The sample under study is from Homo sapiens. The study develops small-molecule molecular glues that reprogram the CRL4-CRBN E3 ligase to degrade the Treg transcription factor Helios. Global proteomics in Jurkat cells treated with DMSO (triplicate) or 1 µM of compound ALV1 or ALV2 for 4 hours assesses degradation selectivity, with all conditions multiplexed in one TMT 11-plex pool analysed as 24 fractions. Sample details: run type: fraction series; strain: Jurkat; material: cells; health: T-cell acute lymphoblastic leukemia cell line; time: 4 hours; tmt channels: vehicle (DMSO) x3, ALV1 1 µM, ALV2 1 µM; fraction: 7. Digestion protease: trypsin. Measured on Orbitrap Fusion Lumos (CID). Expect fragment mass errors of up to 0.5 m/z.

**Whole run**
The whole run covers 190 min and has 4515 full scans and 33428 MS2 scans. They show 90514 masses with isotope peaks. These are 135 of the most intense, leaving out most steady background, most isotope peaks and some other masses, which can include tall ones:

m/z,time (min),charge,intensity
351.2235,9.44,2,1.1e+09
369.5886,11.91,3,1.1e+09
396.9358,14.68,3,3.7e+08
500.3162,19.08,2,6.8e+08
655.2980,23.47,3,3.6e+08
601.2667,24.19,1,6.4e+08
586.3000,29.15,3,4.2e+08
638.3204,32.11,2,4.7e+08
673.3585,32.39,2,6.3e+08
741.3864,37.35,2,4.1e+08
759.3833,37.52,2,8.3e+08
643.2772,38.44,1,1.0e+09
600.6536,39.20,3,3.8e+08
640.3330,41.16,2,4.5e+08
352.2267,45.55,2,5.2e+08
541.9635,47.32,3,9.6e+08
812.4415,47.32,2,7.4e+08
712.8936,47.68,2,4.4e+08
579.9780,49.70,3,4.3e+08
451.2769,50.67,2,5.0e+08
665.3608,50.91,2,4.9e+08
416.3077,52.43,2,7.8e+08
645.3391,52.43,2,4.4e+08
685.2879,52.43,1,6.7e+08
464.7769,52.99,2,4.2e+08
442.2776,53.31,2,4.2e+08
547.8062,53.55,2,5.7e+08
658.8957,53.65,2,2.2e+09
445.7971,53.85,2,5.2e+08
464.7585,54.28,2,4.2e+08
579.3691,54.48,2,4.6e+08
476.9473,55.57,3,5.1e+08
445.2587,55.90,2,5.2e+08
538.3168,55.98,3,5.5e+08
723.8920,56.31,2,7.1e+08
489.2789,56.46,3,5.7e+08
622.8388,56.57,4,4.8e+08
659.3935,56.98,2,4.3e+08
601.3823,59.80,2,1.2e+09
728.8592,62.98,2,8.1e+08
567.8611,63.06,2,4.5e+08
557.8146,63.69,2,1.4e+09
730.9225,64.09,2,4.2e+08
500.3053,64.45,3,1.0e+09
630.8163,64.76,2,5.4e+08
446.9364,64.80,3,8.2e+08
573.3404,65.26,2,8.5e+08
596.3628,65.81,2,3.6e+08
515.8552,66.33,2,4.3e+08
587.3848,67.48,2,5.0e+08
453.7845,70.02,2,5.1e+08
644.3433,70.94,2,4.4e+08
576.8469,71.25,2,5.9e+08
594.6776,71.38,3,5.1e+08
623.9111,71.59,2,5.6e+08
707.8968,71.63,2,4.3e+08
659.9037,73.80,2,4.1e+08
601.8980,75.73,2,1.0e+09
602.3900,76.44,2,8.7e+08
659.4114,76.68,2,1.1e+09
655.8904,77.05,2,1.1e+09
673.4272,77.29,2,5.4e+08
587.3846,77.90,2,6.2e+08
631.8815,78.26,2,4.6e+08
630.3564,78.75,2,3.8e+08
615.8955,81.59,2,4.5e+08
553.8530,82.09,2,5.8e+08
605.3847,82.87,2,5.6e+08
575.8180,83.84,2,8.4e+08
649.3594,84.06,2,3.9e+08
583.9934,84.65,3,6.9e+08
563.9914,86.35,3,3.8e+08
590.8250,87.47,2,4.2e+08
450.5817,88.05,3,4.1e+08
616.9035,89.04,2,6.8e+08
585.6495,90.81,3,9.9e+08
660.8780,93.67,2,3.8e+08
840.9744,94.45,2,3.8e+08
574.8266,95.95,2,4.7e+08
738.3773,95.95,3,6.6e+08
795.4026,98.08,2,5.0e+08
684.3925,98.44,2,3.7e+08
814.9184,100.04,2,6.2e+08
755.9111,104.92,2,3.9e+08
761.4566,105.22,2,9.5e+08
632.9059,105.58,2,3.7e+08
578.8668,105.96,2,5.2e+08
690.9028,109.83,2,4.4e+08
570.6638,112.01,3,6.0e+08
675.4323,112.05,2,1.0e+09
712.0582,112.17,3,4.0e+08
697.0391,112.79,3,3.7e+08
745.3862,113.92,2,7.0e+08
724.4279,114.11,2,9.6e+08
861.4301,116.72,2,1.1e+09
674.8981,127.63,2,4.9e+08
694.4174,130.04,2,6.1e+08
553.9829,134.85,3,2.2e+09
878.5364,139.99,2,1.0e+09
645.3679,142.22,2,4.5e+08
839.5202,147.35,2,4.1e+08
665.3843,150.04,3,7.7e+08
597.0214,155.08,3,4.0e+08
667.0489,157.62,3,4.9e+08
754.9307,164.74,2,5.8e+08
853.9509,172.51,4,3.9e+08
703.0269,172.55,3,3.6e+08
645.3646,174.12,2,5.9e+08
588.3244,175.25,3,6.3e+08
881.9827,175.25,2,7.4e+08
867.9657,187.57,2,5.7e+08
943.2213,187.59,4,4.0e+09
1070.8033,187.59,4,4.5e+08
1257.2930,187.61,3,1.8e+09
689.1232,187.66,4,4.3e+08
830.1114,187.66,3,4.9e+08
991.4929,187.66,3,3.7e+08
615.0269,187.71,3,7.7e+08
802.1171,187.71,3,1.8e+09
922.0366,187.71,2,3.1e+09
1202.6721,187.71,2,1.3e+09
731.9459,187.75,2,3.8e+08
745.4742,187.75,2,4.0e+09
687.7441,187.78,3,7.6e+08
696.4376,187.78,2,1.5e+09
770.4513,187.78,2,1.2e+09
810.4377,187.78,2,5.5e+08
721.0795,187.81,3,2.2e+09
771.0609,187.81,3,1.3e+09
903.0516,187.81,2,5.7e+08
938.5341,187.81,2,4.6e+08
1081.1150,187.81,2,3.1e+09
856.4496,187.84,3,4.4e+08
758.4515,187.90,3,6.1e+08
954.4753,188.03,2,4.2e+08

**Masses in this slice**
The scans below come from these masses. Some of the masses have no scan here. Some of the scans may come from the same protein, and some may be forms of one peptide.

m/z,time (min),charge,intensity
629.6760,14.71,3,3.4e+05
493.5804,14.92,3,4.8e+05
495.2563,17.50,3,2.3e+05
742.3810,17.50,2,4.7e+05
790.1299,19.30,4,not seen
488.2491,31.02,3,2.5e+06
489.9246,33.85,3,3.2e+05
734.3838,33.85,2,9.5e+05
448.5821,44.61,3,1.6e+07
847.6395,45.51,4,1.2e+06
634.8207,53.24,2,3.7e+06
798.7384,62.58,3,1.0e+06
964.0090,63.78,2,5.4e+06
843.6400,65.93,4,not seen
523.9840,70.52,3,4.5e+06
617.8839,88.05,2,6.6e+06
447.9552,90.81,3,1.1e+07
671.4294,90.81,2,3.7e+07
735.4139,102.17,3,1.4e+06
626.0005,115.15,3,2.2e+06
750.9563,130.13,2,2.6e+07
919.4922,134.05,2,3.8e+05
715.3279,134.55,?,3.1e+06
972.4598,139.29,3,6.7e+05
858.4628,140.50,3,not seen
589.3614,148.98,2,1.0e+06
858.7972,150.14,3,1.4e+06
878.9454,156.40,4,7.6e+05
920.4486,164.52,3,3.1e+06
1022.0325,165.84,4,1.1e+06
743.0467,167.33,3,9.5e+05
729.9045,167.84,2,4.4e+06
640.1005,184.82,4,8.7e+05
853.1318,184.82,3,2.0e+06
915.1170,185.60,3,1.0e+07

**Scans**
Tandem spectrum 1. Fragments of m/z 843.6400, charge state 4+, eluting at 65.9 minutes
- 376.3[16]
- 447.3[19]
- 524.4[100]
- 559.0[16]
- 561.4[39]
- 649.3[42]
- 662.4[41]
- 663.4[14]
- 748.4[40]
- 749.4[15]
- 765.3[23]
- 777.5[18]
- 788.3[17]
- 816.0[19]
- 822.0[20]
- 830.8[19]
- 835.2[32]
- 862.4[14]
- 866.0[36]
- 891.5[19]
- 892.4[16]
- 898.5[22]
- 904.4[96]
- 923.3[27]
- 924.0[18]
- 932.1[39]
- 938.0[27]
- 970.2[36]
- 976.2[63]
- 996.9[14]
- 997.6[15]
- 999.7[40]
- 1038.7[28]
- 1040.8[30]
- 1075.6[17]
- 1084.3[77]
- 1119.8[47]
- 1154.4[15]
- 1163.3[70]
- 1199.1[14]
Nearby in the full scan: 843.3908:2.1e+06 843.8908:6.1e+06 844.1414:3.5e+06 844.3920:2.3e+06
Identified fragments: 376.3 -> y1 +K[+229.1629], 447.3 -> y2 +A, 561.4 -> y3 +N, 662.4 -> y4 +T, 777.5 -> y5 +D, 891.5 -> y6 +N, 923.3 -> y14++, 996.9 -> y15++ +F, 1040.8 -> y16++ +S, 1084.3 -> y17++ +S, 1119.8 -> y18++ +A, 1163.3 -> y19++ +S, 649.3 -> b3 +[+229.1629]-C[+57.0215]MQ, 748.4 -> b4 +V, 862.4 -> b6 +GG, 524.4 -> b8++ +NA, 970.2 -> b16++, 1038.7 -> b17++ +H, 765.3 -> b19+++ +GC[+57.0215], 866.0 -> b22+++ +STN, 904.4 -> b23+++ +D, 938.0 -> b24+++ +T, 999.7 -> b26+++ +NA, 663.4 -> y4 isotope, 749.4 -> b4 isotope
Proposed sequence: [+229.1629]-C[+57.0215]MQVGGNASASSFFHQHGC[+57.0215]STNDTNAK[+229.1629] - 0.99

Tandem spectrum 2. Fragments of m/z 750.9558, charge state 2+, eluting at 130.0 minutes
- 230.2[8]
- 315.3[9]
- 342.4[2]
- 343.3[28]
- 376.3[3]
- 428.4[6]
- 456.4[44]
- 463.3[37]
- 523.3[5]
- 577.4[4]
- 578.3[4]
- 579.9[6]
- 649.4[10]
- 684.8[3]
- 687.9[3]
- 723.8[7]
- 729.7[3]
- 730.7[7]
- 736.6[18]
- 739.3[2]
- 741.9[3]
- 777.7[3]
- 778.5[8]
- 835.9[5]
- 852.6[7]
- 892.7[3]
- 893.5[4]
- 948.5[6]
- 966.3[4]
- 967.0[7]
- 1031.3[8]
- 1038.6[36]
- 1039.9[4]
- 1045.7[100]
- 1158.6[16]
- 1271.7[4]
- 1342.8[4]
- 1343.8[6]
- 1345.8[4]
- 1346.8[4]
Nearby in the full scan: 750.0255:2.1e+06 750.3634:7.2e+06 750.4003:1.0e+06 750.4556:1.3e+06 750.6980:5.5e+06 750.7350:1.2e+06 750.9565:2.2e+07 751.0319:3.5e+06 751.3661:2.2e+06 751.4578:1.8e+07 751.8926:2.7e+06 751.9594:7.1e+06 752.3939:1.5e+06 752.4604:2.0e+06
Identified fragments: 376.3 -> y1 +K[+229.1629], 463.3 -> y2 +S, 578.3 -> y3 +D, 649.4 -> y4 +A, 778.5 -> y5 +E, 948.5 -> y7 +GL, 1045.7 -> y8 +P, 523.3 -> y8++, 1158.6 -> y9 +L, 579.9 -> y9++, 343.3 -> b1 +[+229.1629]-L, 456.4 -> b2 +L, 852.6 -> b6, 1038.6 -> b8 +AD, 315.3 -> a1, 428.4 -> a2, 741.9 -> precursor-H2O++
Proposed sequence: [+229.1629]-LLPGLEADSK[+229.1629] - 0.99

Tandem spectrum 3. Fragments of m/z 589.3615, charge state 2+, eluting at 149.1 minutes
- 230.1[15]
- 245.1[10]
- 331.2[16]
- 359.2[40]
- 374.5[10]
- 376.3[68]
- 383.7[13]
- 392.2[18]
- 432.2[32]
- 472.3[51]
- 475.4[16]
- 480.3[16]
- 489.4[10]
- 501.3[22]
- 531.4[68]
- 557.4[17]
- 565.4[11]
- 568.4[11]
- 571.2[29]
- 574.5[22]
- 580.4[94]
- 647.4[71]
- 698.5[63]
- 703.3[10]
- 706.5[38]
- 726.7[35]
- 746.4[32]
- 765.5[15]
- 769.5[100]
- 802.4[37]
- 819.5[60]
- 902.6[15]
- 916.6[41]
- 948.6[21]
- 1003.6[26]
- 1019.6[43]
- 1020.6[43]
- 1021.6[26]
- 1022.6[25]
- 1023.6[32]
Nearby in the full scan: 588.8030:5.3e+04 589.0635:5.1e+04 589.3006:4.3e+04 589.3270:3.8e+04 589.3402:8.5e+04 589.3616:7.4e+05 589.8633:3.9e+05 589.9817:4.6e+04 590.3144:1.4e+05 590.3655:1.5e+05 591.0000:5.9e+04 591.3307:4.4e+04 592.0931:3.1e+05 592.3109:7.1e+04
Identified fragments: 480.3 -> y4, 706.5 -> y6 +LL, 819.5 -> y7 +I, 359.2 -> b1 +[+229.1629]-E, 472.3 -> b2 +I, 698.5 -> b4 +LL, 769.5 -> b5 +A, 916.6 -> b6 +F, 1003.6 -> b7 +S, 245.1 -> y2-NH3, 392.2 -> y3-NH3, 568.4 -> b3-NH3, 331.2 -> a1, 557.4 -> a3, 580.4 -> precursor-H2O++
Proposed sequence: [+229.1629]-EILLAFSR - 0.99

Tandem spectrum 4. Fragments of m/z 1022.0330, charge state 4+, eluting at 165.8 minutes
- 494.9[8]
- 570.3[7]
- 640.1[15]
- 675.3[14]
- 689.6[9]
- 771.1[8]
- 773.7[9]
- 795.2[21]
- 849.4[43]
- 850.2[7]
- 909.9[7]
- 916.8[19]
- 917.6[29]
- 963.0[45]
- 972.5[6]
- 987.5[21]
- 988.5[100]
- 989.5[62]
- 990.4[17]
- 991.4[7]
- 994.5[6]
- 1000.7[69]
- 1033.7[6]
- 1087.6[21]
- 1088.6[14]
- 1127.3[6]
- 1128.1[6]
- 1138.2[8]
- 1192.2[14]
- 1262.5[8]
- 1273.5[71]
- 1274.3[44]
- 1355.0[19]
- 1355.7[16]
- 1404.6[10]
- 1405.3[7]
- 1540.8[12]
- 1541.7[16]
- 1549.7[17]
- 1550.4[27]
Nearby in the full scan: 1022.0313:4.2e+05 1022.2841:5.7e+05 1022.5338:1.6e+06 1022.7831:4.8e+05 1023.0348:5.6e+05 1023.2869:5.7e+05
Identified fragments: 570.3 -> y6, 988.5 -> y10, 494.9 -> y10++, 1087.6 -> y11 +V, 1540.8 -> y15, 771.1 -> y15++, 1127.3 -> y21++, 1355.0 -> y25++, 1404.6 -> y26++ +V, 1033.7 -> y29+++ +PGH, 675.3 -> b4, 987.5 -> b8, 640.1 -> b11++ +PGH, 689.6 -> b12++ +V, 795.2 -> b21+++, 1273.5 -> b22++ +Y, 849.4 -> b22+++, 963.0 -> b25+++ +PEN, 1000.7 -> b26+++ +I, 1549.7 -> y29++ or b27++, 989.5 -> y10 isotope, 1088.6 -> y11 isotope
Proposed sequence: [+229.1629]-DSQN[+0.9840]GAIAPGHVSVIRPPQNLYPENIVPSFSPGPSGR - 0.80

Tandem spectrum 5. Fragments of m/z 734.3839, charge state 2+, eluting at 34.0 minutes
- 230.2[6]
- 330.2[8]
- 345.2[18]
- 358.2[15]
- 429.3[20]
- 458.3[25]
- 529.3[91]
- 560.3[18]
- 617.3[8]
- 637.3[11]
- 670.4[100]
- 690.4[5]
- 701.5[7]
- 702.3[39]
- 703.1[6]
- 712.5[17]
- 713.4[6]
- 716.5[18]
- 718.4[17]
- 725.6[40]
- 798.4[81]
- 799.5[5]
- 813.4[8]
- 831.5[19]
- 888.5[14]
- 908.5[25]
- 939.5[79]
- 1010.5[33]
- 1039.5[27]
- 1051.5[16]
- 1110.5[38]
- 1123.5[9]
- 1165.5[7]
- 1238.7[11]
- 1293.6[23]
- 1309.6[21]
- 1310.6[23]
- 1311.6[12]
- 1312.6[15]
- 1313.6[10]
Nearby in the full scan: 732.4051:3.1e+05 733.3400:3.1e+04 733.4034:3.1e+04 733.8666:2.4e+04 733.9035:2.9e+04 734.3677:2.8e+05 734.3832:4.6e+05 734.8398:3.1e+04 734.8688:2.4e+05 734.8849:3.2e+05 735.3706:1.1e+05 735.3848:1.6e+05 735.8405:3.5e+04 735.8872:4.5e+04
Identified fragments: 637.3 -> y5, 908.5 -> y8 +GTI, 1039.5 -> y9 +M, 1110.5 -> y10 +A, 358.2 -> b1 +[+229.1629]-Q, 429.3 -> b2 +A, 560.3 -> b3 +M, 617.3 -> b4 +G, 718.4 -> b5 +T, 831.5 -> b6 +I, 888.5 -> b7 +G, 1051.5 -> b8 +Y, 1165.5 -> b9 +N, 1293.6 -> b10 +Q, 701.5 -> b5-NH3, 813.4 -> b6-H2O, 330.2 -> a1, 690.4 -> a5, 725.6 -> precursor-H2O++
Proposed sequence: [+229.1629]-QAMGTIGYNQR - 0.99

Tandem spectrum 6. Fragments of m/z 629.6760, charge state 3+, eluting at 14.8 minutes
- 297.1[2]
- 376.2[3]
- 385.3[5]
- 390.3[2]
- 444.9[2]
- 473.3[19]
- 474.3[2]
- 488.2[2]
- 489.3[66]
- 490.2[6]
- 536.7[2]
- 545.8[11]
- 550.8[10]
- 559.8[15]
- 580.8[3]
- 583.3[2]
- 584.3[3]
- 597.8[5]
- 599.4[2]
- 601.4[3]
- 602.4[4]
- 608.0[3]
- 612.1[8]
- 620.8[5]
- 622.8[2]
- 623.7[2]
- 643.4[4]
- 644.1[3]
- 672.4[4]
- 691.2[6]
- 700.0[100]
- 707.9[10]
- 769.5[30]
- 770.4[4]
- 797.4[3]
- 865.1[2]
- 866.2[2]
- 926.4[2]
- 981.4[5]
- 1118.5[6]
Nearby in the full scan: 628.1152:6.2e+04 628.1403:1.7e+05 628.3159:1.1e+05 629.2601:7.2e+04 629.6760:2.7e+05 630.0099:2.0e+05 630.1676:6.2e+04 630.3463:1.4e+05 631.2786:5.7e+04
Identified fragments: 376.2 -> y1 +K[+229.1629], 473.3 -> y2 +P, 601.4 -> y3 +Q, 672.4 -> y4 +A, 769.5 -> y5 +P, 385.3 -> y5++, 545.8 -> y8++ +PSH, 622.8 -> y10++ +PG, 700.0 -> y12++ +PG, 489.3 -> b3 +[+229.1629]-SGD, 643.4 -> b5 +PG, 797.4 -> b7 +PG, 981.4 -> b9 +PS, 1118.5 -> b10 +H, 559.8 -> b10++, 707.9 -> b13++ +PAQ, 583.3 -> y3-H2O, 584.3 -> y3-NH3, 550.8 -> b10-H2O++, 474.3 -> y2 isotope, 490.2 -> b3 isotope, 770.4 -> y5 isotope
Proposed sequence: [+229.1629]-SGDPGPGPSHPAQPK[+229.1629] - 0.99

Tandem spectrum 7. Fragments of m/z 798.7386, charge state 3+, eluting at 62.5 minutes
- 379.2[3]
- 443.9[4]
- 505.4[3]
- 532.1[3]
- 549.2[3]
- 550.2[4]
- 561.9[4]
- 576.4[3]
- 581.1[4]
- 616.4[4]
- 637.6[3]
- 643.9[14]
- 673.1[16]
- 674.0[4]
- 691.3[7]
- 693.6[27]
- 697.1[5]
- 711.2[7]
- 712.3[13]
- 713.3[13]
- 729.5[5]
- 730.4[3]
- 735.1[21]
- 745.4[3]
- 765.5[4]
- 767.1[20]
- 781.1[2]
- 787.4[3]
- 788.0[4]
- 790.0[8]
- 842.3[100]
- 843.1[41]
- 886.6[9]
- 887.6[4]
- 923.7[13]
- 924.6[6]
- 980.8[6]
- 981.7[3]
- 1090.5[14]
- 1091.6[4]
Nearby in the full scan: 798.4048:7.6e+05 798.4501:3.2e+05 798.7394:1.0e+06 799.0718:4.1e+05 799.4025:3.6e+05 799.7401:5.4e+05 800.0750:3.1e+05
Identified fragments: none
Proposed sequence: no reliable match

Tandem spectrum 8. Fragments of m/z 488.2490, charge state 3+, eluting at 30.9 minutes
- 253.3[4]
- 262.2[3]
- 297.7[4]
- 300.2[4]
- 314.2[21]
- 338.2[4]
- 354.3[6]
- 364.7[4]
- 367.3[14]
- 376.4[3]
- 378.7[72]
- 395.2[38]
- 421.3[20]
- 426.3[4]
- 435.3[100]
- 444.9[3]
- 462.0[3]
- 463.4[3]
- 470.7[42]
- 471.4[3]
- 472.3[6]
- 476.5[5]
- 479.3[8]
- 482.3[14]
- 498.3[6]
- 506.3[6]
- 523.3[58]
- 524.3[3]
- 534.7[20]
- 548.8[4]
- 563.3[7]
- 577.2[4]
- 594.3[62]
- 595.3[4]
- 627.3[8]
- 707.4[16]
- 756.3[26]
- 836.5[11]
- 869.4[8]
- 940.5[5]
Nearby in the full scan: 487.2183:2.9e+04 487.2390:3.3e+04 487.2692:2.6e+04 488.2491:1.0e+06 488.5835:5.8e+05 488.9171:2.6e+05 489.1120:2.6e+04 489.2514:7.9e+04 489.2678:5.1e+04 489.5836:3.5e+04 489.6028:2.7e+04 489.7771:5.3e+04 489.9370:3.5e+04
Identified fragments: 338.2 -> y2 +YR, 395.2 -> y3 +G, 523.3 -> y4 +Q, 262.2 -> y4++, 594.3 -> y5 +A, 297.7 -> y5++, 707.4 -> y6 +L, 354.3 -> y6++, 836.5 -> y7 +E, 548.8 -> y9++ +ME, 367.3 -> b1 +[+229.1629]-H, 498.3 -> b2 +M, 627.3 -> b3 +E, 314.2 -> b3++, 756.3 -> b4 +E, 378.7 -> b4++, 869.4 -> b5 +L, 435.3 -> b5++, 940.5 -> b6 +A, 470.7 -> b6++, 534.7 -> b7++ +Q, 563.3 -> b8++ +G, 506.3 -> y4-NH3, 426.3 -> b5-H2O++, 482.3 -> precursor-H2O+++, 524.3 -> y4 isotope, 595.3 -> y5 isotope
Proposed sequence: [+229.1629]-HMEELAQGYR - 0.99

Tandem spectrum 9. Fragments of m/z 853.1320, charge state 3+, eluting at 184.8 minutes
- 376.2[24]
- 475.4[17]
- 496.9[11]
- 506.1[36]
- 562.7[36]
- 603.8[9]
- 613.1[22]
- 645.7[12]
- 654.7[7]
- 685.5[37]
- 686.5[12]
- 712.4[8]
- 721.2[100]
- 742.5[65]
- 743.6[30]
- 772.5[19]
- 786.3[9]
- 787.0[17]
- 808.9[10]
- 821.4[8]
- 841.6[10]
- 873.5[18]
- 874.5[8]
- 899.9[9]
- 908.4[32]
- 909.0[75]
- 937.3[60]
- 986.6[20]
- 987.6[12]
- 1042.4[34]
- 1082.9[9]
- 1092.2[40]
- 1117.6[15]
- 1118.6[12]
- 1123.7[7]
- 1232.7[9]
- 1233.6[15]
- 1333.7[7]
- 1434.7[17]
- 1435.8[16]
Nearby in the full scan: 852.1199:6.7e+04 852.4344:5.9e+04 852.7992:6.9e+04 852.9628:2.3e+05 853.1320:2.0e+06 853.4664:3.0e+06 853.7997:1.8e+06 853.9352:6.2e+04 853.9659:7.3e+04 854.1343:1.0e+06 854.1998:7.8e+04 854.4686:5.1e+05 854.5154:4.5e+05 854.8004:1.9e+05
Identified fragments: 376.2 -> y1 +K[+229.1629], 475.4 -> y2 +V, 685.5 -> y4 +PI, 742.5 -> y5 +G, 986.6 -> y7 +ED, 1117.6 -> y8 +M, 1232.7 -> y9 +D, 1333.7 -> y10 +T, 1434.7 -> y11 +T, 772.5 -> b5, 873.5 -> b6 +T, 506.1 -> b7++ +H, 1123.7 -> b8 +I, 613.1 -> b9++ +T, 721.2 -> b11++ +TD, 786.3 -> b12++ +M, 908.4 -> b14++ +ED, 937.3 -> b15++ +G, 1042.4 -> b17++ +PI, 603.8 -> b9-H2O++, 654.7 -> b10-H2O++, 562.7 -> y13+++ or b8++, 686.5 -> y4 isotope, 743.6 -> y5 isotope, 874.5 -> b6 isotope, 987.6 -> y7 isotope, 1118.6 -> y8 isotope, 1435.8 -> y11 isotope
Proposed sequence: [+229.1629]-NLALMTHITTDMEDGPIVK[+229.1629] - 0.99

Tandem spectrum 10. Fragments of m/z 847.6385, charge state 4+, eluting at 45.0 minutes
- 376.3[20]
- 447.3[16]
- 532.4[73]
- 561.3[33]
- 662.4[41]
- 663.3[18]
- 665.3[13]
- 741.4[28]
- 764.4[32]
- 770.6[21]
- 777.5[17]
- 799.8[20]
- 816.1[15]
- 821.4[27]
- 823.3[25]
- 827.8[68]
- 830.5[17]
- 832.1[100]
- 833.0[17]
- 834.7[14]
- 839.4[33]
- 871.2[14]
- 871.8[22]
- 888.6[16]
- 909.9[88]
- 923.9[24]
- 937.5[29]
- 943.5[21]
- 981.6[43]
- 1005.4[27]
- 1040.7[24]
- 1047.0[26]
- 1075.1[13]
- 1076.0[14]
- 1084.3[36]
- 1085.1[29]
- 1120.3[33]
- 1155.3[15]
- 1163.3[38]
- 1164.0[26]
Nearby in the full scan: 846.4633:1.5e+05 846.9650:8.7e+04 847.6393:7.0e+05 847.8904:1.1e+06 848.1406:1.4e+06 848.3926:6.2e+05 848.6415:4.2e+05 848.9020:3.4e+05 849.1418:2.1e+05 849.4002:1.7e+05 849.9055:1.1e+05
Relative to scan 1, this peptide measures about 15.99 Da heavier. Recurring here: that scan's y1, y2, y3, y4, y5, y16++, y17++ and y19++. Moved by the same mass, divided by the ion's charge: that scan's b3 to 665.3, b4 to 764.4, b8++ to 532.4, b19+++ to 770.6, b22+++ to 871.2.
Identified fragments: 376.3 -> y1 +K[+229.1629], 447.3 -> y2 +A, 561.3 -> y3 +N, 662.4 -> y4 +T, 777.5 -> y5 +D, 923.9 -> y14++, 1040.7 -> y16++ +SF, 1084.3 -> y17++ +S, 1163.3 -> y19++ +SA, 665.3 -> b3 +[+229.1629]-C[+57.0215]M[+15.9949]Q, 764.4 -> b4 +V, 821.4 -> b5 +G, 532.4 -> b8++ +GNA, 1155.3 -> b19++, 770.6 -> b19+++, 871.2 -> b22+++ +STN, 1075.1 -> b18++ or y17-H2O++, 663.3 -> y4 isotope
Proposed sequence: [+229.1629]-C[+57.0215]M[+15.9949]QVGGNASASSFFHQHGC[+57.0215]STNDTNAK[+229.1629] - 0.99

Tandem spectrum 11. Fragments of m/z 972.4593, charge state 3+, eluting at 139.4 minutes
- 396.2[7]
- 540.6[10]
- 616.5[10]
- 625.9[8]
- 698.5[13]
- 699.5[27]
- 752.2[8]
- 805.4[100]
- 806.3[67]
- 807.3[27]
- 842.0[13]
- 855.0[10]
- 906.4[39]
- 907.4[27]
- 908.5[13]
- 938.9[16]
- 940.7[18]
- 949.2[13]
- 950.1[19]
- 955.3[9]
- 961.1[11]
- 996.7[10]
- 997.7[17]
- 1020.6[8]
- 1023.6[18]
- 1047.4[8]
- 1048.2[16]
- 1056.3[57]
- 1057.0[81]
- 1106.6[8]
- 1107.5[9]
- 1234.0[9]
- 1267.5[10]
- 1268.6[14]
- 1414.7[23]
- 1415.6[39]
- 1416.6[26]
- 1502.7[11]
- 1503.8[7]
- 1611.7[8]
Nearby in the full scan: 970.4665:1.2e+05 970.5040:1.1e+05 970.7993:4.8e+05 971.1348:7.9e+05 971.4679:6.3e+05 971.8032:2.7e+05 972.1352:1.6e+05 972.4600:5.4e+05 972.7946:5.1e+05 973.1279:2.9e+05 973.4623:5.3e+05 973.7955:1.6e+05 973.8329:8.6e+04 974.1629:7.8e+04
Identified fragments: 805.4 -> y7, 906.4 -> y8 +T, 1106.6 -> y10 +SL, 540.6 -> b8++, 1267.5 -> b10 +ST, 1414.7 -> b11 +F, 949.2 -> b16++, 1056.3 -> b18++ +LT, 996.7 -> b17-H2O++, 806.3 -> y7 isotope, 907.4 -> y8 isotope
Proposed sequence: [+229.1629]-QESASDMTSTFPVAQSLTPGSMEER - 0.60

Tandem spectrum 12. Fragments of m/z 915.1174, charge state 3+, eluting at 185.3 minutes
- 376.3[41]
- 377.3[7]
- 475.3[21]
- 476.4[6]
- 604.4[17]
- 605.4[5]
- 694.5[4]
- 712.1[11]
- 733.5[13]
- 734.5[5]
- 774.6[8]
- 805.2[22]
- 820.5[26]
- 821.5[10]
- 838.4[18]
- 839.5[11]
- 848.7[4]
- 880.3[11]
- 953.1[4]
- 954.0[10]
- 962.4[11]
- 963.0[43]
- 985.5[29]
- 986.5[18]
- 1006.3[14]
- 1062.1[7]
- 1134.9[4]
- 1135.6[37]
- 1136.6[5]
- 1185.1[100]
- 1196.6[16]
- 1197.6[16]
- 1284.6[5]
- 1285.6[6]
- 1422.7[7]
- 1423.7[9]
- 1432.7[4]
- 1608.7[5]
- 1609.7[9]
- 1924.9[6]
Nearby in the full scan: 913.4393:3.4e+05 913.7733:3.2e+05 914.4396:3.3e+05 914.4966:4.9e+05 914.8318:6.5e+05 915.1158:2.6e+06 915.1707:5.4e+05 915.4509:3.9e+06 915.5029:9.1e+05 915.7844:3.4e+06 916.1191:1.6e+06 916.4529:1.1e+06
Identified fragments: 376.3 -> y1 +K[+229.1629], 475.3 -> y2 +V, 604.4 -> y3 +E, 733.5 -> y4 +E, 820.5 -> y5 +S, 1135.6 -> y8 +SEV, 774.6 -> y11++ +PEW, 880.3 -> y13++ +PN, 838.4 -> b5, 985.5 -> b6 +F, 1196.6 -> b8 +PN, 1422.7 -> b10 +PE, 712.1 -> b10++, 1608.7 -> b11 +W, 805.2 -> b11++, 848.7 -> b12++ +S, 962.4 -> b14++ +EV, 1006.3 -> b15++ +S, 1134.9 -> b17++ +EE, 1432.7 -> y10-H2O, 377.3 -> y1 isotope, 476.4 -> y2 isotope, 605.4 -> y3 isotope, 734.5 -> y4 isotope, 821.5 -> y5 isotope, 839.5 -> b5 isotope, 986.5 -> b6 isotope, 1136.6 -> y8 isotope
Proposed sequence: [+229.1629]-MGQYEFPNPEWSEVSEEVK[+229.1629] - 0.99

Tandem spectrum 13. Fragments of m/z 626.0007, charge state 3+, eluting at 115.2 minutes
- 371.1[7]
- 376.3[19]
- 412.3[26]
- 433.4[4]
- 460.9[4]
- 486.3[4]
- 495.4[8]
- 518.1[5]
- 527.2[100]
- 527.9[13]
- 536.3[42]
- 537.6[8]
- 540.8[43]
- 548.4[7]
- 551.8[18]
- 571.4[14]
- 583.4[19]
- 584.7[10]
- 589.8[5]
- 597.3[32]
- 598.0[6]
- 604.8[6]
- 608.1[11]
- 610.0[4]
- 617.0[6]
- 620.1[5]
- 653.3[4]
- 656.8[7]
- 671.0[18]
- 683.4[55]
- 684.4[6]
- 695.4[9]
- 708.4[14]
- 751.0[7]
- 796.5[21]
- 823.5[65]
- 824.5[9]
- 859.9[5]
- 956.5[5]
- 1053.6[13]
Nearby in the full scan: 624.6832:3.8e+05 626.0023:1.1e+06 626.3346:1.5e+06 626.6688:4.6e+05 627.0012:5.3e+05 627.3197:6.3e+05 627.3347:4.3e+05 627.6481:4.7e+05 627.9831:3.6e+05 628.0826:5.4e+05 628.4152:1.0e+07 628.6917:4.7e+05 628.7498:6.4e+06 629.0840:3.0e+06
Identified fragments: 376.3 -> y1 +K[+229.1629], 536.3 -> y2 +C[+57.0215], 683.4 -> y3 +F, 796.5 -> y4 +L, 956.5 -> y5 +C[+57.0215], 1053.6 -> y6 +P, 527.2 -> y6++, 584.7 -> y7++ +D, 653.3 -> y8++ +H, 571.4 -> b3 +[+229.1629]-LID, 708.4 -> b4 +H, 823.5 -> b5 +D, 412.3 -> b5++, 460.9 -> b6++ +P, 540.8 -> b7++ +C[+57.0215], 597.3 -> b8++ +L, 671.0 -> b9++ +F, 751.0 -> b10++ +C[+57.0215], 620.1 -> precursor-H2O+++, 684.4 -> y3 isotope, 824.5 -> b5 isotope
Proposed sequence: [+229.1629]-LIDHDPC[+57.0215]LFC[+57.0215]K[+229.1629] - 0.99

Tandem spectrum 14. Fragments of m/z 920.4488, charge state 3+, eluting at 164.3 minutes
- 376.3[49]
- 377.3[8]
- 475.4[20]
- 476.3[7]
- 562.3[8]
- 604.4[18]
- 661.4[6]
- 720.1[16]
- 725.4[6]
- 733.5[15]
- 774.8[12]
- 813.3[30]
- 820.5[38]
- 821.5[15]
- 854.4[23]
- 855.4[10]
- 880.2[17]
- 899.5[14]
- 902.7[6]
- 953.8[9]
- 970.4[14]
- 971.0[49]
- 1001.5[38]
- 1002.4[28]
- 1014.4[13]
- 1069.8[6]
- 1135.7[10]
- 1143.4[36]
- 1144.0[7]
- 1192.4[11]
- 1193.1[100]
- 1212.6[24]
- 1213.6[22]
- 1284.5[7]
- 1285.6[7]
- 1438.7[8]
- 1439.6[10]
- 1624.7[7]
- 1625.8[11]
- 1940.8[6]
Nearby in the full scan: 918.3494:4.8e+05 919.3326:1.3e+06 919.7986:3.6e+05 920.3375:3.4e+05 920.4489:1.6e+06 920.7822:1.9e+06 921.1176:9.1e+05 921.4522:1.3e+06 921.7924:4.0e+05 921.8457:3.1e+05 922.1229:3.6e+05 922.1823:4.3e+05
Against scan 12, this peptide measures about 15.99 Da heavier. The peaks in common include scan 12's y1, y2, y3, y4, y5, y8, y11++ and y13++. Moved by the same mass, divided by the ion's charge: that scan's b5 to 854.4, b6 to 1001.5, b8 to 1212.6, b10 to 1438.7, b10++ to 720.1.
Identified fragments: 376.3 -> y1 +K[+229.1629], 475.4 -> y2 +V, 604.4 -> y3 +E, 733.5 -> y4 +E, 820.5 -> y5 +S, 1135.7 -> y8 +SEV, 661.4 -> y9++ +W, 774.8 -> y11++ +PE, 880.2 -> y13++ +PN, 953.8 -> y14++ +F, 562.3 -> b3 +[+229.1629]-M[+15.9949]GQ, 725.4 -> b4 +Y, 854.4 -> b5 +E, 1001.5 -> b6 +F, 1212.6 -> b8 +PN, 1438.7 -> b10 +PE, 720.1 -> b10++, 1624.7 -> b11 +W, 813.3 -> b11++, 970.4 -> b14++ +SEV, 1014.4 -> b15++ +S, 1143.4 -> b17++ +EE, 1192.4 -> y18++ or b18++, 476.3 -> y2 isotope, 821.5 -> y5 isotope, 855.4 -> b5 isotope, 1002.4 -> b6 isotope, 1213.6 -> b8 isotope
Proposed sequence: [+229.1629]-M[+15.9949]GQYEFPNPEWSEVSEEVK[+229.1629] - 0.99

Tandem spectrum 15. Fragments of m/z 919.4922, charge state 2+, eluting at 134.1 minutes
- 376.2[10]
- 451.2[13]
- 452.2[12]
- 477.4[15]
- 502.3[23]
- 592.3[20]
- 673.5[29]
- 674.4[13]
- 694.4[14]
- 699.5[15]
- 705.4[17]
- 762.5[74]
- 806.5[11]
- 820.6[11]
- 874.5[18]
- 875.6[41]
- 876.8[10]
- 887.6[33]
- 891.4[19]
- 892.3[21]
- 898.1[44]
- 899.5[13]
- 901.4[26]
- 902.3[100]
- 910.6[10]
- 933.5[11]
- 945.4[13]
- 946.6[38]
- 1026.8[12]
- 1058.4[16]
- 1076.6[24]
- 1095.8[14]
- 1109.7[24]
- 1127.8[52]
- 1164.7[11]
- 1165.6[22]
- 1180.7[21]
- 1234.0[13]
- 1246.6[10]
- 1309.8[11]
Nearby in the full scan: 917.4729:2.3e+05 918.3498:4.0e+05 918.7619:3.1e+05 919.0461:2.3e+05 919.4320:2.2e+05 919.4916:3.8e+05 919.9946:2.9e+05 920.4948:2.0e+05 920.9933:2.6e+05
Identified fragments: 376.2 -> y1 +K[+229.1629], 477.4 -> y2 +T, 592.3 -> y3 +D, 705.4 -> y4 +L, 762.5 -> y5 +G, 875.6 -> y6 +L, 946.6 -> y7 +A, 1109.7 -> y8 +Y, 1180.7 -> y9 +A, 1309.8 -> y10 +E, 892.3 -> b8, 1076.6 -> b10 +AL, 1246.6 -> b12 +GL, 874.5 -> b8-H2O, 945.4 -> b9-H2O, 1058.4 -> b10-H2O, 910.6 -> precursor-H2O++
Proposed sequence: EQTGLEAYALGLDTK[+229.1629] - 0.99

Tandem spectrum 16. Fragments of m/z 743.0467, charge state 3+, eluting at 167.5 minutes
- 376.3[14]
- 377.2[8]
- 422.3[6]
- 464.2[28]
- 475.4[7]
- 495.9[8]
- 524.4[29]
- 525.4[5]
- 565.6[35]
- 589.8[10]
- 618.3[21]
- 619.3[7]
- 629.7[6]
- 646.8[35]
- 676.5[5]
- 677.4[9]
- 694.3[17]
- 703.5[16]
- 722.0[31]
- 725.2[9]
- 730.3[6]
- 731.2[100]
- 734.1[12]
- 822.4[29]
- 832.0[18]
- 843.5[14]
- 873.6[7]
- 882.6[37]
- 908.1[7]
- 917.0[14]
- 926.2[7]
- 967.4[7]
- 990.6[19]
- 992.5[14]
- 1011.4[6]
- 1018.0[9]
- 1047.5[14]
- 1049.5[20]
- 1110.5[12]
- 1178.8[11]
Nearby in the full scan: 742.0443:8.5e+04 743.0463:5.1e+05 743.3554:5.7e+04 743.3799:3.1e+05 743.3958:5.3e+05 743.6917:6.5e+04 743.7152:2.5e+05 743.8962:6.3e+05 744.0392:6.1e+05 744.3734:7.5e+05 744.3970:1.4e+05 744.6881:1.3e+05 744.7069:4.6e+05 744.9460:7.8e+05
Identified fragments: 377.2 -> y3 +TTR, 464.2 -> y4 +S, 694.3 -> y6 +ET, 822.4 -> y7 +Q, 992.5 -> y9 +GL, 1049.5 -> y10 +G, 730.3 -> b5, 843.5 -> b6 +L, 422.3 -> b6++, 990.6 -> b7 +F, 495.9 -> b7++, 1047.5 -> b8 +G, 524.4 -> b8++, 1178.8 -> b9 +M, 589.8 -> b9++, 618.3 -> b10++ +G, 646.8 -> b11++ +G, 703.5 -> b12++ +L, 832.0 -> b14++ +QE, 882.6 -> b15++ +T, 926.2 -> b16++ +S, 676.5 -> y6-H2O, 677.4 -> y6-NH3, 873.6 -> b15-H2O++, 917.0 -> b16-H2O++, 967.4 -> b17-H2O++, 1018.0 -> b18-H2O++, 475.4 -> a3
Proposed sequence: [+229.1629]-DTGLNLFGMGGLQETSTTR - 0.99

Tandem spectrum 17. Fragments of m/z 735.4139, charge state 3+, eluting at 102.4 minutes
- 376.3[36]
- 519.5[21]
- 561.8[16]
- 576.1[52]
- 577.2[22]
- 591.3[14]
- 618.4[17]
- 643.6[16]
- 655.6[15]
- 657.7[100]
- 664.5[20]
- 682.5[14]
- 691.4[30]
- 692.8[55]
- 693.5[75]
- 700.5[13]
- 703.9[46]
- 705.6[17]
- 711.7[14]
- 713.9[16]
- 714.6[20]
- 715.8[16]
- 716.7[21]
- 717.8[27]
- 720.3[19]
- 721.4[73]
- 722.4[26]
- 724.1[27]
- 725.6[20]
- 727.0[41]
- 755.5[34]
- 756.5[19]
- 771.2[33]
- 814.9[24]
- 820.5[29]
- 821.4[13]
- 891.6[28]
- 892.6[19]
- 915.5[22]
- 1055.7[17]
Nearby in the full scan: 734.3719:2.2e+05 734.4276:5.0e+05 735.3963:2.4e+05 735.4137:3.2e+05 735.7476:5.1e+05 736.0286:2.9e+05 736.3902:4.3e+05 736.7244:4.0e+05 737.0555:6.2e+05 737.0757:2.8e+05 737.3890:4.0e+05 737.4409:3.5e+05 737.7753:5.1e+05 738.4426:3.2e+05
Identified fragments: 376.3 -> y1 +K[+229.1629], 664.5 -> y4 +SNS, 721.4 -> y5 +G, 820.5 -> y6 +V, 891.6 -> y7 +A, 725.6 -> y13++, 618.4 -> b4, 755.5 -> b5 +H, 519.5 -> b9++, 576.1 -> b10++ +L, 657.7 -> b11++ +Y, 692.8 -> b12++ +A, 771.2 -> b14++ +VG, 915.5 -> b17++ +SNS, 722.4 -> y5 isotope, 756.5 -> b5 isotope, 821.4 -> y6 isotope, 892.6 -> y7 isotope
Proposed sequence: [+229.1629]-AVAFHPAGGLYAVGSNSK[+229.1629] - 0.99

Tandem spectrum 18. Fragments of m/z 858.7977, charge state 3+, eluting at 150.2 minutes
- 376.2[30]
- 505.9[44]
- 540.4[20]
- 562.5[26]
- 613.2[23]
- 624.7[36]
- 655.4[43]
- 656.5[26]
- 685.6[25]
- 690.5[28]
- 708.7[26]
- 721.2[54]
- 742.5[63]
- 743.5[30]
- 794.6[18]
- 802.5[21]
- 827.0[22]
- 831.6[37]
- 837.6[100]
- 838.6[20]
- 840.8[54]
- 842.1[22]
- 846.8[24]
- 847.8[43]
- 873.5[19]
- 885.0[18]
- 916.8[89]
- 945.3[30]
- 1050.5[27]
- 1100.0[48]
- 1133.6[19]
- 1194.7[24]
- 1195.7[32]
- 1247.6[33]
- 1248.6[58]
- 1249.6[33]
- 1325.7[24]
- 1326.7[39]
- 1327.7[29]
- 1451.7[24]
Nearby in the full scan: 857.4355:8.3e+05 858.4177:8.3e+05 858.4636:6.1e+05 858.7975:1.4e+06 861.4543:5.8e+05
Identified fragments: 376.2 -> y1 +K[+229.1629], 685.6 -> y4 +PIV, 742.5 -> y5 +G, 1133.6 -> y8 +M[+15.9949]ED, 1248.6 -> y9 +D, 624.7 -> y9++, 873.5 -> b6, 505.9 -> b7++ +H, 562.5 -> b8++ +I, 613.2 -> b9++ +T, 1325.7 -> b10 +T, 721.2 -> b11++ +D, 794.6 -> b12++ +M[+15.9949], 916.8 -> b14++ +ED, 945.3 -> b15++ +G, 1100.0 -> b18++ +PIV, 743.5 -> y5 isotope, 1249.6 -> y9 isotope
Proposed sequence: [+229.1629]-NLALMTHITTDM[+15.9949]EDGPIVK[+229.1629] via the M+1 peak - 0.99

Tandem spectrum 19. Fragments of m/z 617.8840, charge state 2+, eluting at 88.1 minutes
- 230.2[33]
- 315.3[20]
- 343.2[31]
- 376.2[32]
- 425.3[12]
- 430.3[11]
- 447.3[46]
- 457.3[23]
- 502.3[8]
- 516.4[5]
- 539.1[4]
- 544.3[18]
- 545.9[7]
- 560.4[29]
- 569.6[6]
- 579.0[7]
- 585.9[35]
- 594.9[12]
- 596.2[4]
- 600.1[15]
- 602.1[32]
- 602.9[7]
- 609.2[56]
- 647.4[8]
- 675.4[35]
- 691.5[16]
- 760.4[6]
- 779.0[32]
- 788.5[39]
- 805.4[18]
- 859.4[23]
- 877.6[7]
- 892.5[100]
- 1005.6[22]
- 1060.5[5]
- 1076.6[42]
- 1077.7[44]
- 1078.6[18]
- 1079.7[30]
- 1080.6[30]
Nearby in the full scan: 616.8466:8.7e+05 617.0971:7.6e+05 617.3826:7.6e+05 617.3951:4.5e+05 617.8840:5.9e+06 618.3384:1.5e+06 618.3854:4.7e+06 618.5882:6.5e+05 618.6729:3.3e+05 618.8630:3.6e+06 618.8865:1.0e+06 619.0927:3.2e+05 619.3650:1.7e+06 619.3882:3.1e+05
Identified fragments: 376.2 -> y1 +K[+229.1629], 447.3 -> y2 +A, 560.4 -> y3 +I, 691.5 -> y4 +M, 805.4 -> y5 +N, 892.5 -> y6 +S, 343.2 -> b1 +[+229.1629]-I, 430.3 -> b2 +S, 544.3 -> b3 +N, 675.4 -> b4 +M, 788.5 -> b5 +I, 859.4 -> b6 +A, 315.3 -> a1, 516.4 -> a3, 647.4 -> a4, 760.4 -> a5, 609.2 -> precursor-H2O++
Proposed sequence: [+229.1629]-ISNMIAK[+229.1629] - 0.99

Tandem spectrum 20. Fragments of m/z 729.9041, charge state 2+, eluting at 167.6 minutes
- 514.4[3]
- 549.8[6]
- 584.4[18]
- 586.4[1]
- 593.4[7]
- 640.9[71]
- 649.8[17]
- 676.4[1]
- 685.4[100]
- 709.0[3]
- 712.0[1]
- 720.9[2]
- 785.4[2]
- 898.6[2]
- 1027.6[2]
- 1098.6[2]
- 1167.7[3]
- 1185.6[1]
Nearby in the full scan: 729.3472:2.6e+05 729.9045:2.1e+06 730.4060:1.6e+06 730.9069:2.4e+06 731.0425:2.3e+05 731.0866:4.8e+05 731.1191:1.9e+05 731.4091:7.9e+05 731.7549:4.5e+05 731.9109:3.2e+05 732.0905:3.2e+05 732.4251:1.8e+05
Identified fragments: 586.4 -> b3 +[+229.1629]-DQI, 898.6 -> b6 +AQL, 1027.6 -> b7 +E, 1098.6 -> b8 +A, 1185.6 -> b9 +S, 1167.7 -> b9-H2O, 720.9 -> precursor-H2O++
Proposed sequence: [+229.1629]-DQIAQLEASLAA - 0.90

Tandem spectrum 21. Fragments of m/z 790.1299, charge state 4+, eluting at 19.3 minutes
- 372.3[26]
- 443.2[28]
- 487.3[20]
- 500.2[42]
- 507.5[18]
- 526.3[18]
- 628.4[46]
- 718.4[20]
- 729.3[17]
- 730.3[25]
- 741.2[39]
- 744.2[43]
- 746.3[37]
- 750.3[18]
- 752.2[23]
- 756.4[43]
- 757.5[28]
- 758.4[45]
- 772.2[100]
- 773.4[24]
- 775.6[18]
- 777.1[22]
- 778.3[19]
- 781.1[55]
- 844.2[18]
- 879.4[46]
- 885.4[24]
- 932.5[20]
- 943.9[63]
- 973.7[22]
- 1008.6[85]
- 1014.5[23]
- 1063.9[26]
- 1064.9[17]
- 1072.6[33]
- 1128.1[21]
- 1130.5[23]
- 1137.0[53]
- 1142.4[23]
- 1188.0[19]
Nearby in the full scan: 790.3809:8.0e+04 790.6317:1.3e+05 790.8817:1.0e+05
Identified fragments: 526.3 -> y4, 1142.4 -> y9, 1072.6 -> y15++, 1137.0 -> y16++ +E, 758.4 -> y16+++, 844.2 -> y18+++ +QE, 372.3 -> b2 +[+229.1629]-AA, 500.2 -> b3 +Q, 628.4 -> b4 +Q, 756.4 -> b5 +Q, 885.4 -> b6 +E, 443.2 -> b6++, 1014.5 -> b7 +E, 1130.5 -> b15++, 1188.0 -> b16++ +D, 1128.1 -> y16-H2O++, 879.4 -> y12++ or b11++, 943.9 -> y13++ or b12++, 1008.6 -> y14++ or b13++
Proposed sequence: [+229.1629]-AAQQQEEQEEK[+229.1629]EEEDDEQTLHR - 0.99

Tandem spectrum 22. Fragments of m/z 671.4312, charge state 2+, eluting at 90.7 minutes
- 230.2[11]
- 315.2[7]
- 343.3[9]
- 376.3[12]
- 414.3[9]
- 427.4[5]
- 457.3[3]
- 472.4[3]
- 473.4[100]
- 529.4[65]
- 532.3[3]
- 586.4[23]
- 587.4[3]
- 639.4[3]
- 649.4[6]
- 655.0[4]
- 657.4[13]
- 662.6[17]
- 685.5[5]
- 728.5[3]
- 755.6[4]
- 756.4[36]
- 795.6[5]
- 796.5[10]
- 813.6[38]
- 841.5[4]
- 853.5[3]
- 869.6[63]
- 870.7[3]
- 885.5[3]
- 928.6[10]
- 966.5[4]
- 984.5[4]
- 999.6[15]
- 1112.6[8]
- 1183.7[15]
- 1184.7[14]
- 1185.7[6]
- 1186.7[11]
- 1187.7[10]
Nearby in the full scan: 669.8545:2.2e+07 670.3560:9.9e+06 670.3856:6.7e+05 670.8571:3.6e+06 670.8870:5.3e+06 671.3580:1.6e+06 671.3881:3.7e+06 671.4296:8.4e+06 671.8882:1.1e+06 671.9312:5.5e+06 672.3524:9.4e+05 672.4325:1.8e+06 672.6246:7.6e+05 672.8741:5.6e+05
Identified fragments: 376.3 -> y1 +K[+229.1629], 473.4 -> y2 +P, 586.4 -> y3 +I, 685.5 -> y4 +V, 813.6 -> y5 +Q, 928.6 -> y6 +D, 999.6 -> y7 +A, 343.3 -> b1 +[+229.1629]-I, 414.3 -> b2 +A, 529.4 -> b3 +D, 657.4 -> b4 +Q, 756.4 -> b5 +V, 869.6 -> b6 +I, 966.5 -> b7 +P, 795.6 -> y5-H2O, 796.5 -> y5-NH3, 639.4 -> b4-H2O, 315.2 -> a1, 728.5 -> a5, 841.5 -> a6, 662.6 -> precursor-H2O++, 587.4 -> y3 isotope, 870.7 -> b6 isotope
Proposed sequence: [+229.1629]-IADQVIPK[+229.1629] - 0.99

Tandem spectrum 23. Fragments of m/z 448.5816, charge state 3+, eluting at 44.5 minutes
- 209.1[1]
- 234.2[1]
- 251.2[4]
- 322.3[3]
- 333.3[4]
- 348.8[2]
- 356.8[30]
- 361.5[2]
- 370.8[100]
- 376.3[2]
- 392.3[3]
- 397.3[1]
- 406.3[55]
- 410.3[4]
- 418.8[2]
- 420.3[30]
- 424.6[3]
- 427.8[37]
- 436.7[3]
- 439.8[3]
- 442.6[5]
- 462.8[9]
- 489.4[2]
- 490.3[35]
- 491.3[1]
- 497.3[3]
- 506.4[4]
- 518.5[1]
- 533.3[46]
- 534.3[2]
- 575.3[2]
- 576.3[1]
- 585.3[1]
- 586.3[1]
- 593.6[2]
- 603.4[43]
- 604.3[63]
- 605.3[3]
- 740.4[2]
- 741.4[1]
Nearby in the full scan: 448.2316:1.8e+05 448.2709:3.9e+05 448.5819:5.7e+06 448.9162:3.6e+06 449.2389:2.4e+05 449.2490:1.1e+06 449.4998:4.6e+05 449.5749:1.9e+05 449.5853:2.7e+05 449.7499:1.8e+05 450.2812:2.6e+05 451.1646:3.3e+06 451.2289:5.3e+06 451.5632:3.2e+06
Identified fragments: 420.3 -> y4, 533.3 -> y5 +L, 604.3 -> y6 +A, 427.8 -> y8++ +LH, 490.3 -> b2 +[+229.1629]-ME, 603.4 -> b3 +L, 740.4 -> b4 +H, 370.8 -> b4++, 406.3 -> b5++ +A, 462.8 -> b6++ +L, 506.4 -> b7++ +S, 418.8 -> y8-H2O++, 497.3 -> b7-H2O++, 575.3 -> a3, 491.3 -> b2 isotope, 534.3 -> y5 isotope, 605.3 -> y6 isotope
Proposed sequence: [+229.1629]-MELHALSTGR - 0.99

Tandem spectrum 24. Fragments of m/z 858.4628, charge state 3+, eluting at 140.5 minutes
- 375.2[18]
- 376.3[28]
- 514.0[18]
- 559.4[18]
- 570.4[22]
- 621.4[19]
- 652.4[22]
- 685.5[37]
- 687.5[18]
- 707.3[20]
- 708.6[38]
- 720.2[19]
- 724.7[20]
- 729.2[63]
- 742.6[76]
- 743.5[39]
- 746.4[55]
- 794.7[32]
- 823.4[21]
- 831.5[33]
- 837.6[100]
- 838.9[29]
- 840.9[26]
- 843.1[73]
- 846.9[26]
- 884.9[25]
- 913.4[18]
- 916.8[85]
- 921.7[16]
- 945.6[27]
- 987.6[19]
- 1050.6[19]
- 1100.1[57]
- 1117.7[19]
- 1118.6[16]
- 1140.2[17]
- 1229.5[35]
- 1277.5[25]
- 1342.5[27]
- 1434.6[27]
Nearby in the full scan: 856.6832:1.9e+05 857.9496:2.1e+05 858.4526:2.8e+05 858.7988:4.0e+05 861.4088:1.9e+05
Relative to scan 9, the neutral mass is about 15.99 Da heavier. The peaks in common include scan 9's y1, y4, y5, y8 and y11. Moved by the same mass, divided by the ion's charge: that scan's b7++ to 514.0, b11++ to 729.2, b12++ to 794.7, b14++ to 916.8.
Identified fragments: 376.3 -> y1 +K[+229.1629], 685.5 -> y4 +PIV, 742.6 -> y5 +G, 1117.7 -> y8 +MED, 559.4 -> y8++, 1434.6 -> y11 +TTD, 843.1 -> y13++ +HI, 514.0 -> b7++, 729.2 -> b11++, 794.7 -> b12++ +M, 916.8 -> b14++ +ED, 720.2 -> b11-H2O++, 570.4 -> b8++ or y3-H2O, 743.5 -> y5 isotope, 1118.6 -> y8 isotope
Proposed sequence: [+229.1629]-NLALM[+15.9949]THITTDMEDGPIVK[+229.1629] - 0.90

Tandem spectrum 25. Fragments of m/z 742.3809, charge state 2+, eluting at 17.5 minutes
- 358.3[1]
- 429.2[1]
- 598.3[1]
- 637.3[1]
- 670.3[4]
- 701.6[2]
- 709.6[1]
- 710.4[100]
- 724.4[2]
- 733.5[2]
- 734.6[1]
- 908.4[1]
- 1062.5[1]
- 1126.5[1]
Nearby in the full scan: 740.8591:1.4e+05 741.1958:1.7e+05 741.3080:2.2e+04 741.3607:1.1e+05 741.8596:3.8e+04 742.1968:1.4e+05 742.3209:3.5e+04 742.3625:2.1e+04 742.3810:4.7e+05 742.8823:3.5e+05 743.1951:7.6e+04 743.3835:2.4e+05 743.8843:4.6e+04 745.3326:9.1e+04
Identified fragments: 358.3 -> b1 +[+229.1629]-Q
Proposed sequence: [+229.1629]-QAM[+15.9949]GTIGYNQR - 0.90

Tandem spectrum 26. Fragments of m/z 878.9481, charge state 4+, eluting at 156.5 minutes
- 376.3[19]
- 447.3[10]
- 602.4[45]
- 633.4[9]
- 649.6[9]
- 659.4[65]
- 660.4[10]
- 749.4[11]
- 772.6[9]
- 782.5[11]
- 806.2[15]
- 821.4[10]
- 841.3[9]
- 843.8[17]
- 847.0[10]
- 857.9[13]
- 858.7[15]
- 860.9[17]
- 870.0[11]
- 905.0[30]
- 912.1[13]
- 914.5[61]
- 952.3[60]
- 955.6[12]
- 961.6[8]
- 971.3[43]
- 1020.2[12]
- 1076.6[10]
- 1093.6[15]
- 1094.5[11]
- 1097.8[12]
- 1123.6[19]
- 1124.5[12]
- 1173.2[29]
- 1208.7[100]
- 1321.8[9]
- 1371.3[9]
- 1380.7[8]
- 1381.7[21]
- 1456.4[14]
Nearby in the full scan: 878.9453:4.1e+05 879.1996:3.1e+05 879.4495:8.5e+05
Identified fragments: 376.3 -> y1 +K[+229.1629], 602.4 -> y3 +PE, 659.4 -> y4 +G, 772.6 -> y5 +L, 912.1 -> b14++, 1123.6 -> b17++ +PYY, 1173.2 -> b18++ +V, 1208.7 -> b19++ +A, 1321.8 -> b21++ +PE, 1371.3 -> b22++ +V, 1456.4 -> b24++ +LG, 1380.7 -> b11-H2O, 1381.7 -> b11-NH3, 1097.8 -> y8 or y17-H2O++, 660.4 -> y4 isotope
Proposed sequence: [+229.1629]-ETTSHNSLTTPC[+57.0215]YTPYYVAPEVLGPEK[+229.1629] - 0.90

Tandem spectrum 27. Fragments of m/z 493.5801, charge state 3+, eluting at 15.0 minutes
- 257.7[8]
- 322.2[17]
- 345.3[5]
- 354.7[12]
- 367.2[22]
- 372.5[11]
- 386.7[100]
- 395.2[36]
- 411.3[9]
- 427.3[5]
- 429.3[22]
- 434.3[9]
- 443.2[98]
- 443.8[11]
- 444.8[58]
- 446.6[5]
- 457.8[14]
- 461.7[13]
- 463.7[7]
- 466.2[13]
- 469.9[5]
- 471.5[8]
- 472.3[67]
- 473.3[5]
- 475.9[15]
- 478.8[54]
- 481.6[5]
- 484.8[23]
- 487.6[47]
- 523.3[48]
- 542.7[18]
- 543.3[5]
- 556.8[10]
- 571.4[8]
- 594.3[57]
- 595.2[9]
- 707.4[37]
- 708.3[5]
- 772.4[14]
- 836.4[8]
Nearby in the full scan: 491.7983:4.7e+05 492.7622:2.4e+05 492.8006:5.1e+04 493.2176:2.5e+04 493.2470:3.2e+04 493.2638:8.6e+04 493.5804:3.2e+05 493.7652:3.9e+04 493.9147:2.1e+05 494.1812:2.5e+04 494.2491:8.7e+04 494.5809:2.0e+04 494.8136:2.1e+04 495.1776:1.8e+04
Compared with scan 8, the neutral mass is about 15.99 Da heavier. Shared peaks include scan 8's b1, y3, y4, y5, y6, y6++ and y7. Moved by the same mass, divided by the ion's charge: that scan's b3++ to 322.2, b4 to 772.4, b4++ to 386.7, b5++ to 443.2, b6++ to 478.8.
Identified fragments: 395.2 -> y3 +GYR, 523.3 -> y4 +Q, 594.3 -> y5 +A, 707.4 -> y6 +L, 354.7 -> y6++, 836.4 -> y7 +E, 556.8 -> y9++ +M[+15.9949]E, 367.2 -> b1 +[+229.1629]-H, 257.7 -> b2++ +M[+15.9949], 322.2 -> b3++ +E, 772.4 -> b4 +E, 386.7 -> b4++, 443.2 -> b5++ +L, 478.8 -> b6++ +A, 542.7 -> b7++ +Q, 571.4 -> b8++ +G, 345.3 -> y6-H2O++, 434.3 -> b5-H2O++, 469.9 -> b6-H2O++, 487.6 -> precursor-H2O+++, 595.2 -> y5 isotope, 708.3 -> y6 isotope
Proposed sequence: [+229.1629]-HM[+15.9949]EELAQGYR - 0.99

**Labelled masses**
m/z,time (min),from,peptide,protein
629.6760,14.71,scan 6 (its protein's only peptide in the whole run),[+229.1629]-SGDPGPGPSHPAQPK[+229.1629],PROSER2 (rests on one peptide)
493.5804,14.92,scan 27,[+229.1629]-HM[+15.9949]EELAQGYR,POLR3B
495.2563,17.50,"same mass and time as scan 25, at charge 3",[+229.1629]-QAM[+15.9949]GTIGYNQR,POLR3B
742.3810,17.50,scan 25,[+229.1629]-QAM[+15.9949]GTIGYNQR,POLR3B
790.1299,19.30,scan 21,[+229.1629]-AAQQQEEQEEK[+229.1629]EEEDDEQTLHR,IGBP1
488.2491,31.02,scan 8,[+229.1629]-HMEELAQGYR,POLR3B
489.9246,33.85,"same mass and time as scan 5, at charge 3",[+229.1629]-QAMGTIGYNQR,POLR3B
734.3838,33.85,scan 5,[+229.1629]-QAMGTIGYNQR,POLR3B
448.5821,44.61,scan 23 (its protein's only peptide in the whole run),[+229.1629]-MELHALSTGR,PSMB10 (rests on one peptide)
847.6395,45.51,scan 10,[+229.1629]-C[+57.0215]M[+15.9949]QVGGNASASSFFHQHGC[+57.0215]STNDTNAK[+229.1629],ARFGAP3
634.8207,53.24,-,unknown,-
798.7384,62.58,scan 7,unknown,-
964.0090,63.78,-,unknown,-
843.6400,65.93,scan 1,[+229.1629]-C[+57.0215]MQVGGNASASSFFHQHGC[+57.0215]STNDTNAK[+229.1629],ARFGAP3
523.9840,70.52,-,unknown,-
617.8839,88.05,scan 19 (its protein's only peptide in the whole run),[+229.1629]-ISNMIAK[+229.1629],HUS1 (rests on one peptide)
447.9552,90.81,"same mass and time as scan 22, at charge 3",[+229.1629]-IADQVIPK[+229.1629],POLR3B
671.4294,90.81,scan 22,[+229.1629]-IADQVIPK[+229.1629],POLR3B
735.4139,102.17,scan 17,[+229.1629]-AVAFHPAGGLYAVGSNSK[+229.1629],WDR47
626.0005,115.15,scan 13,[+229.1629]-LIDHDPC[+57.0215]LFC[+57.0215]K[+229.1629],ASPM
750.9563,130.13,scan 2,[+229.1629]-LLPGLEADSK[+229.1629],DNAAF5
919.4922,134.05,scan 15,EQTGLEAYALGLDTK[+229.1629],LSS
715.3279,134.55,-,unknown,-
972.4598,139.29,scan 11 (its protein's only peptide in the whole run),[+229.1629]-QESASDMTSTFPVAQSLTPGSMEER (uncertain),"SPICE1, if the peptide is right (rests on one peptide)"
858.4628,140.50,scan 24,[+229.1629]-NLALM[+15.9949]THITTDMEDGPIVK[+229.1629],POLR3B
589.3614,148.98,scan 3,[+229.1629]-EILLAFSR,ASPM
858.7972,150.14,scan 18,[+229.1629]-NLALMTHITTDM[+15.9949]EDGPIVK[+229.1629] via the M+1 peak,POLR3B
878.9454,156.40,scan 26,[+229.1629]-ETTSHNSLTTPC[+57.0215]YTPYYVAPEVLGPEK[+229.1629],MAPKAPK2
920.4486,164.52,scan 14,[+229.1629]-M[+15.9949]GQYEFPNPEWSEVSEEVK[+229.1629],MAPKAPK2
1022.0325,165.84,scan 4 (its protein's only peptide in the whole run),[+229.1629]-DSQN[+0.9840]GAIAPGHVSVIRPPQNLYPENIVPSFSPGPSGR (uncertain),"TRAFD1, if the peptide is right (rests on one peptide)"
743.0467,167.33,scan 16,[+229.1629]-DTGLNLFGMGGLQETSTTR,RPGRIP1L
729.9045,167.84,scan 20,[+229.1629]-DQIAQLEASLAA,LMNB1
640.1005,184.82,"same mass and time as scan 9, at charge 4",[+229.1629]-NLALMTHITTDMEDGPIVK[+229.1629],POLR3B
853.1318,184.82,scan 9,[+229.1629]-NLALMTHITTDMEDGPIVK[+229.1629],POLR3B
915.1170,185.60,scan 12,[+229.1629]-MGQYEFPNPEWSEVSEEVK[+229.1629],MAPKAPK2

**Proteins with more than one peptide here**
- Scans 3 and 13: 2 peptides of Abnormal spindle-like microcephaly-associated protein (ASPM, Q8IZT6). These scans cover residues 905-915 and 924-931 of its 3477 residues.
- Scans 5, 8, 9, 18, 22, 24, 25 and 27: 4 peptides of DNA-directed RNA polymerase III subunit RPC2 (POLR3B, Q9NW08). These scans cover residues 387-394, 495-513, 610-619 and 692-702 of its 1133 residues.
- Scans 12, 14 and 26: 2 peptides of MAP kinase-activated protein kinase 2 (MAPKAPK2, P49137). These scans cover residues 213-239 and 281-299 of its 400 residues.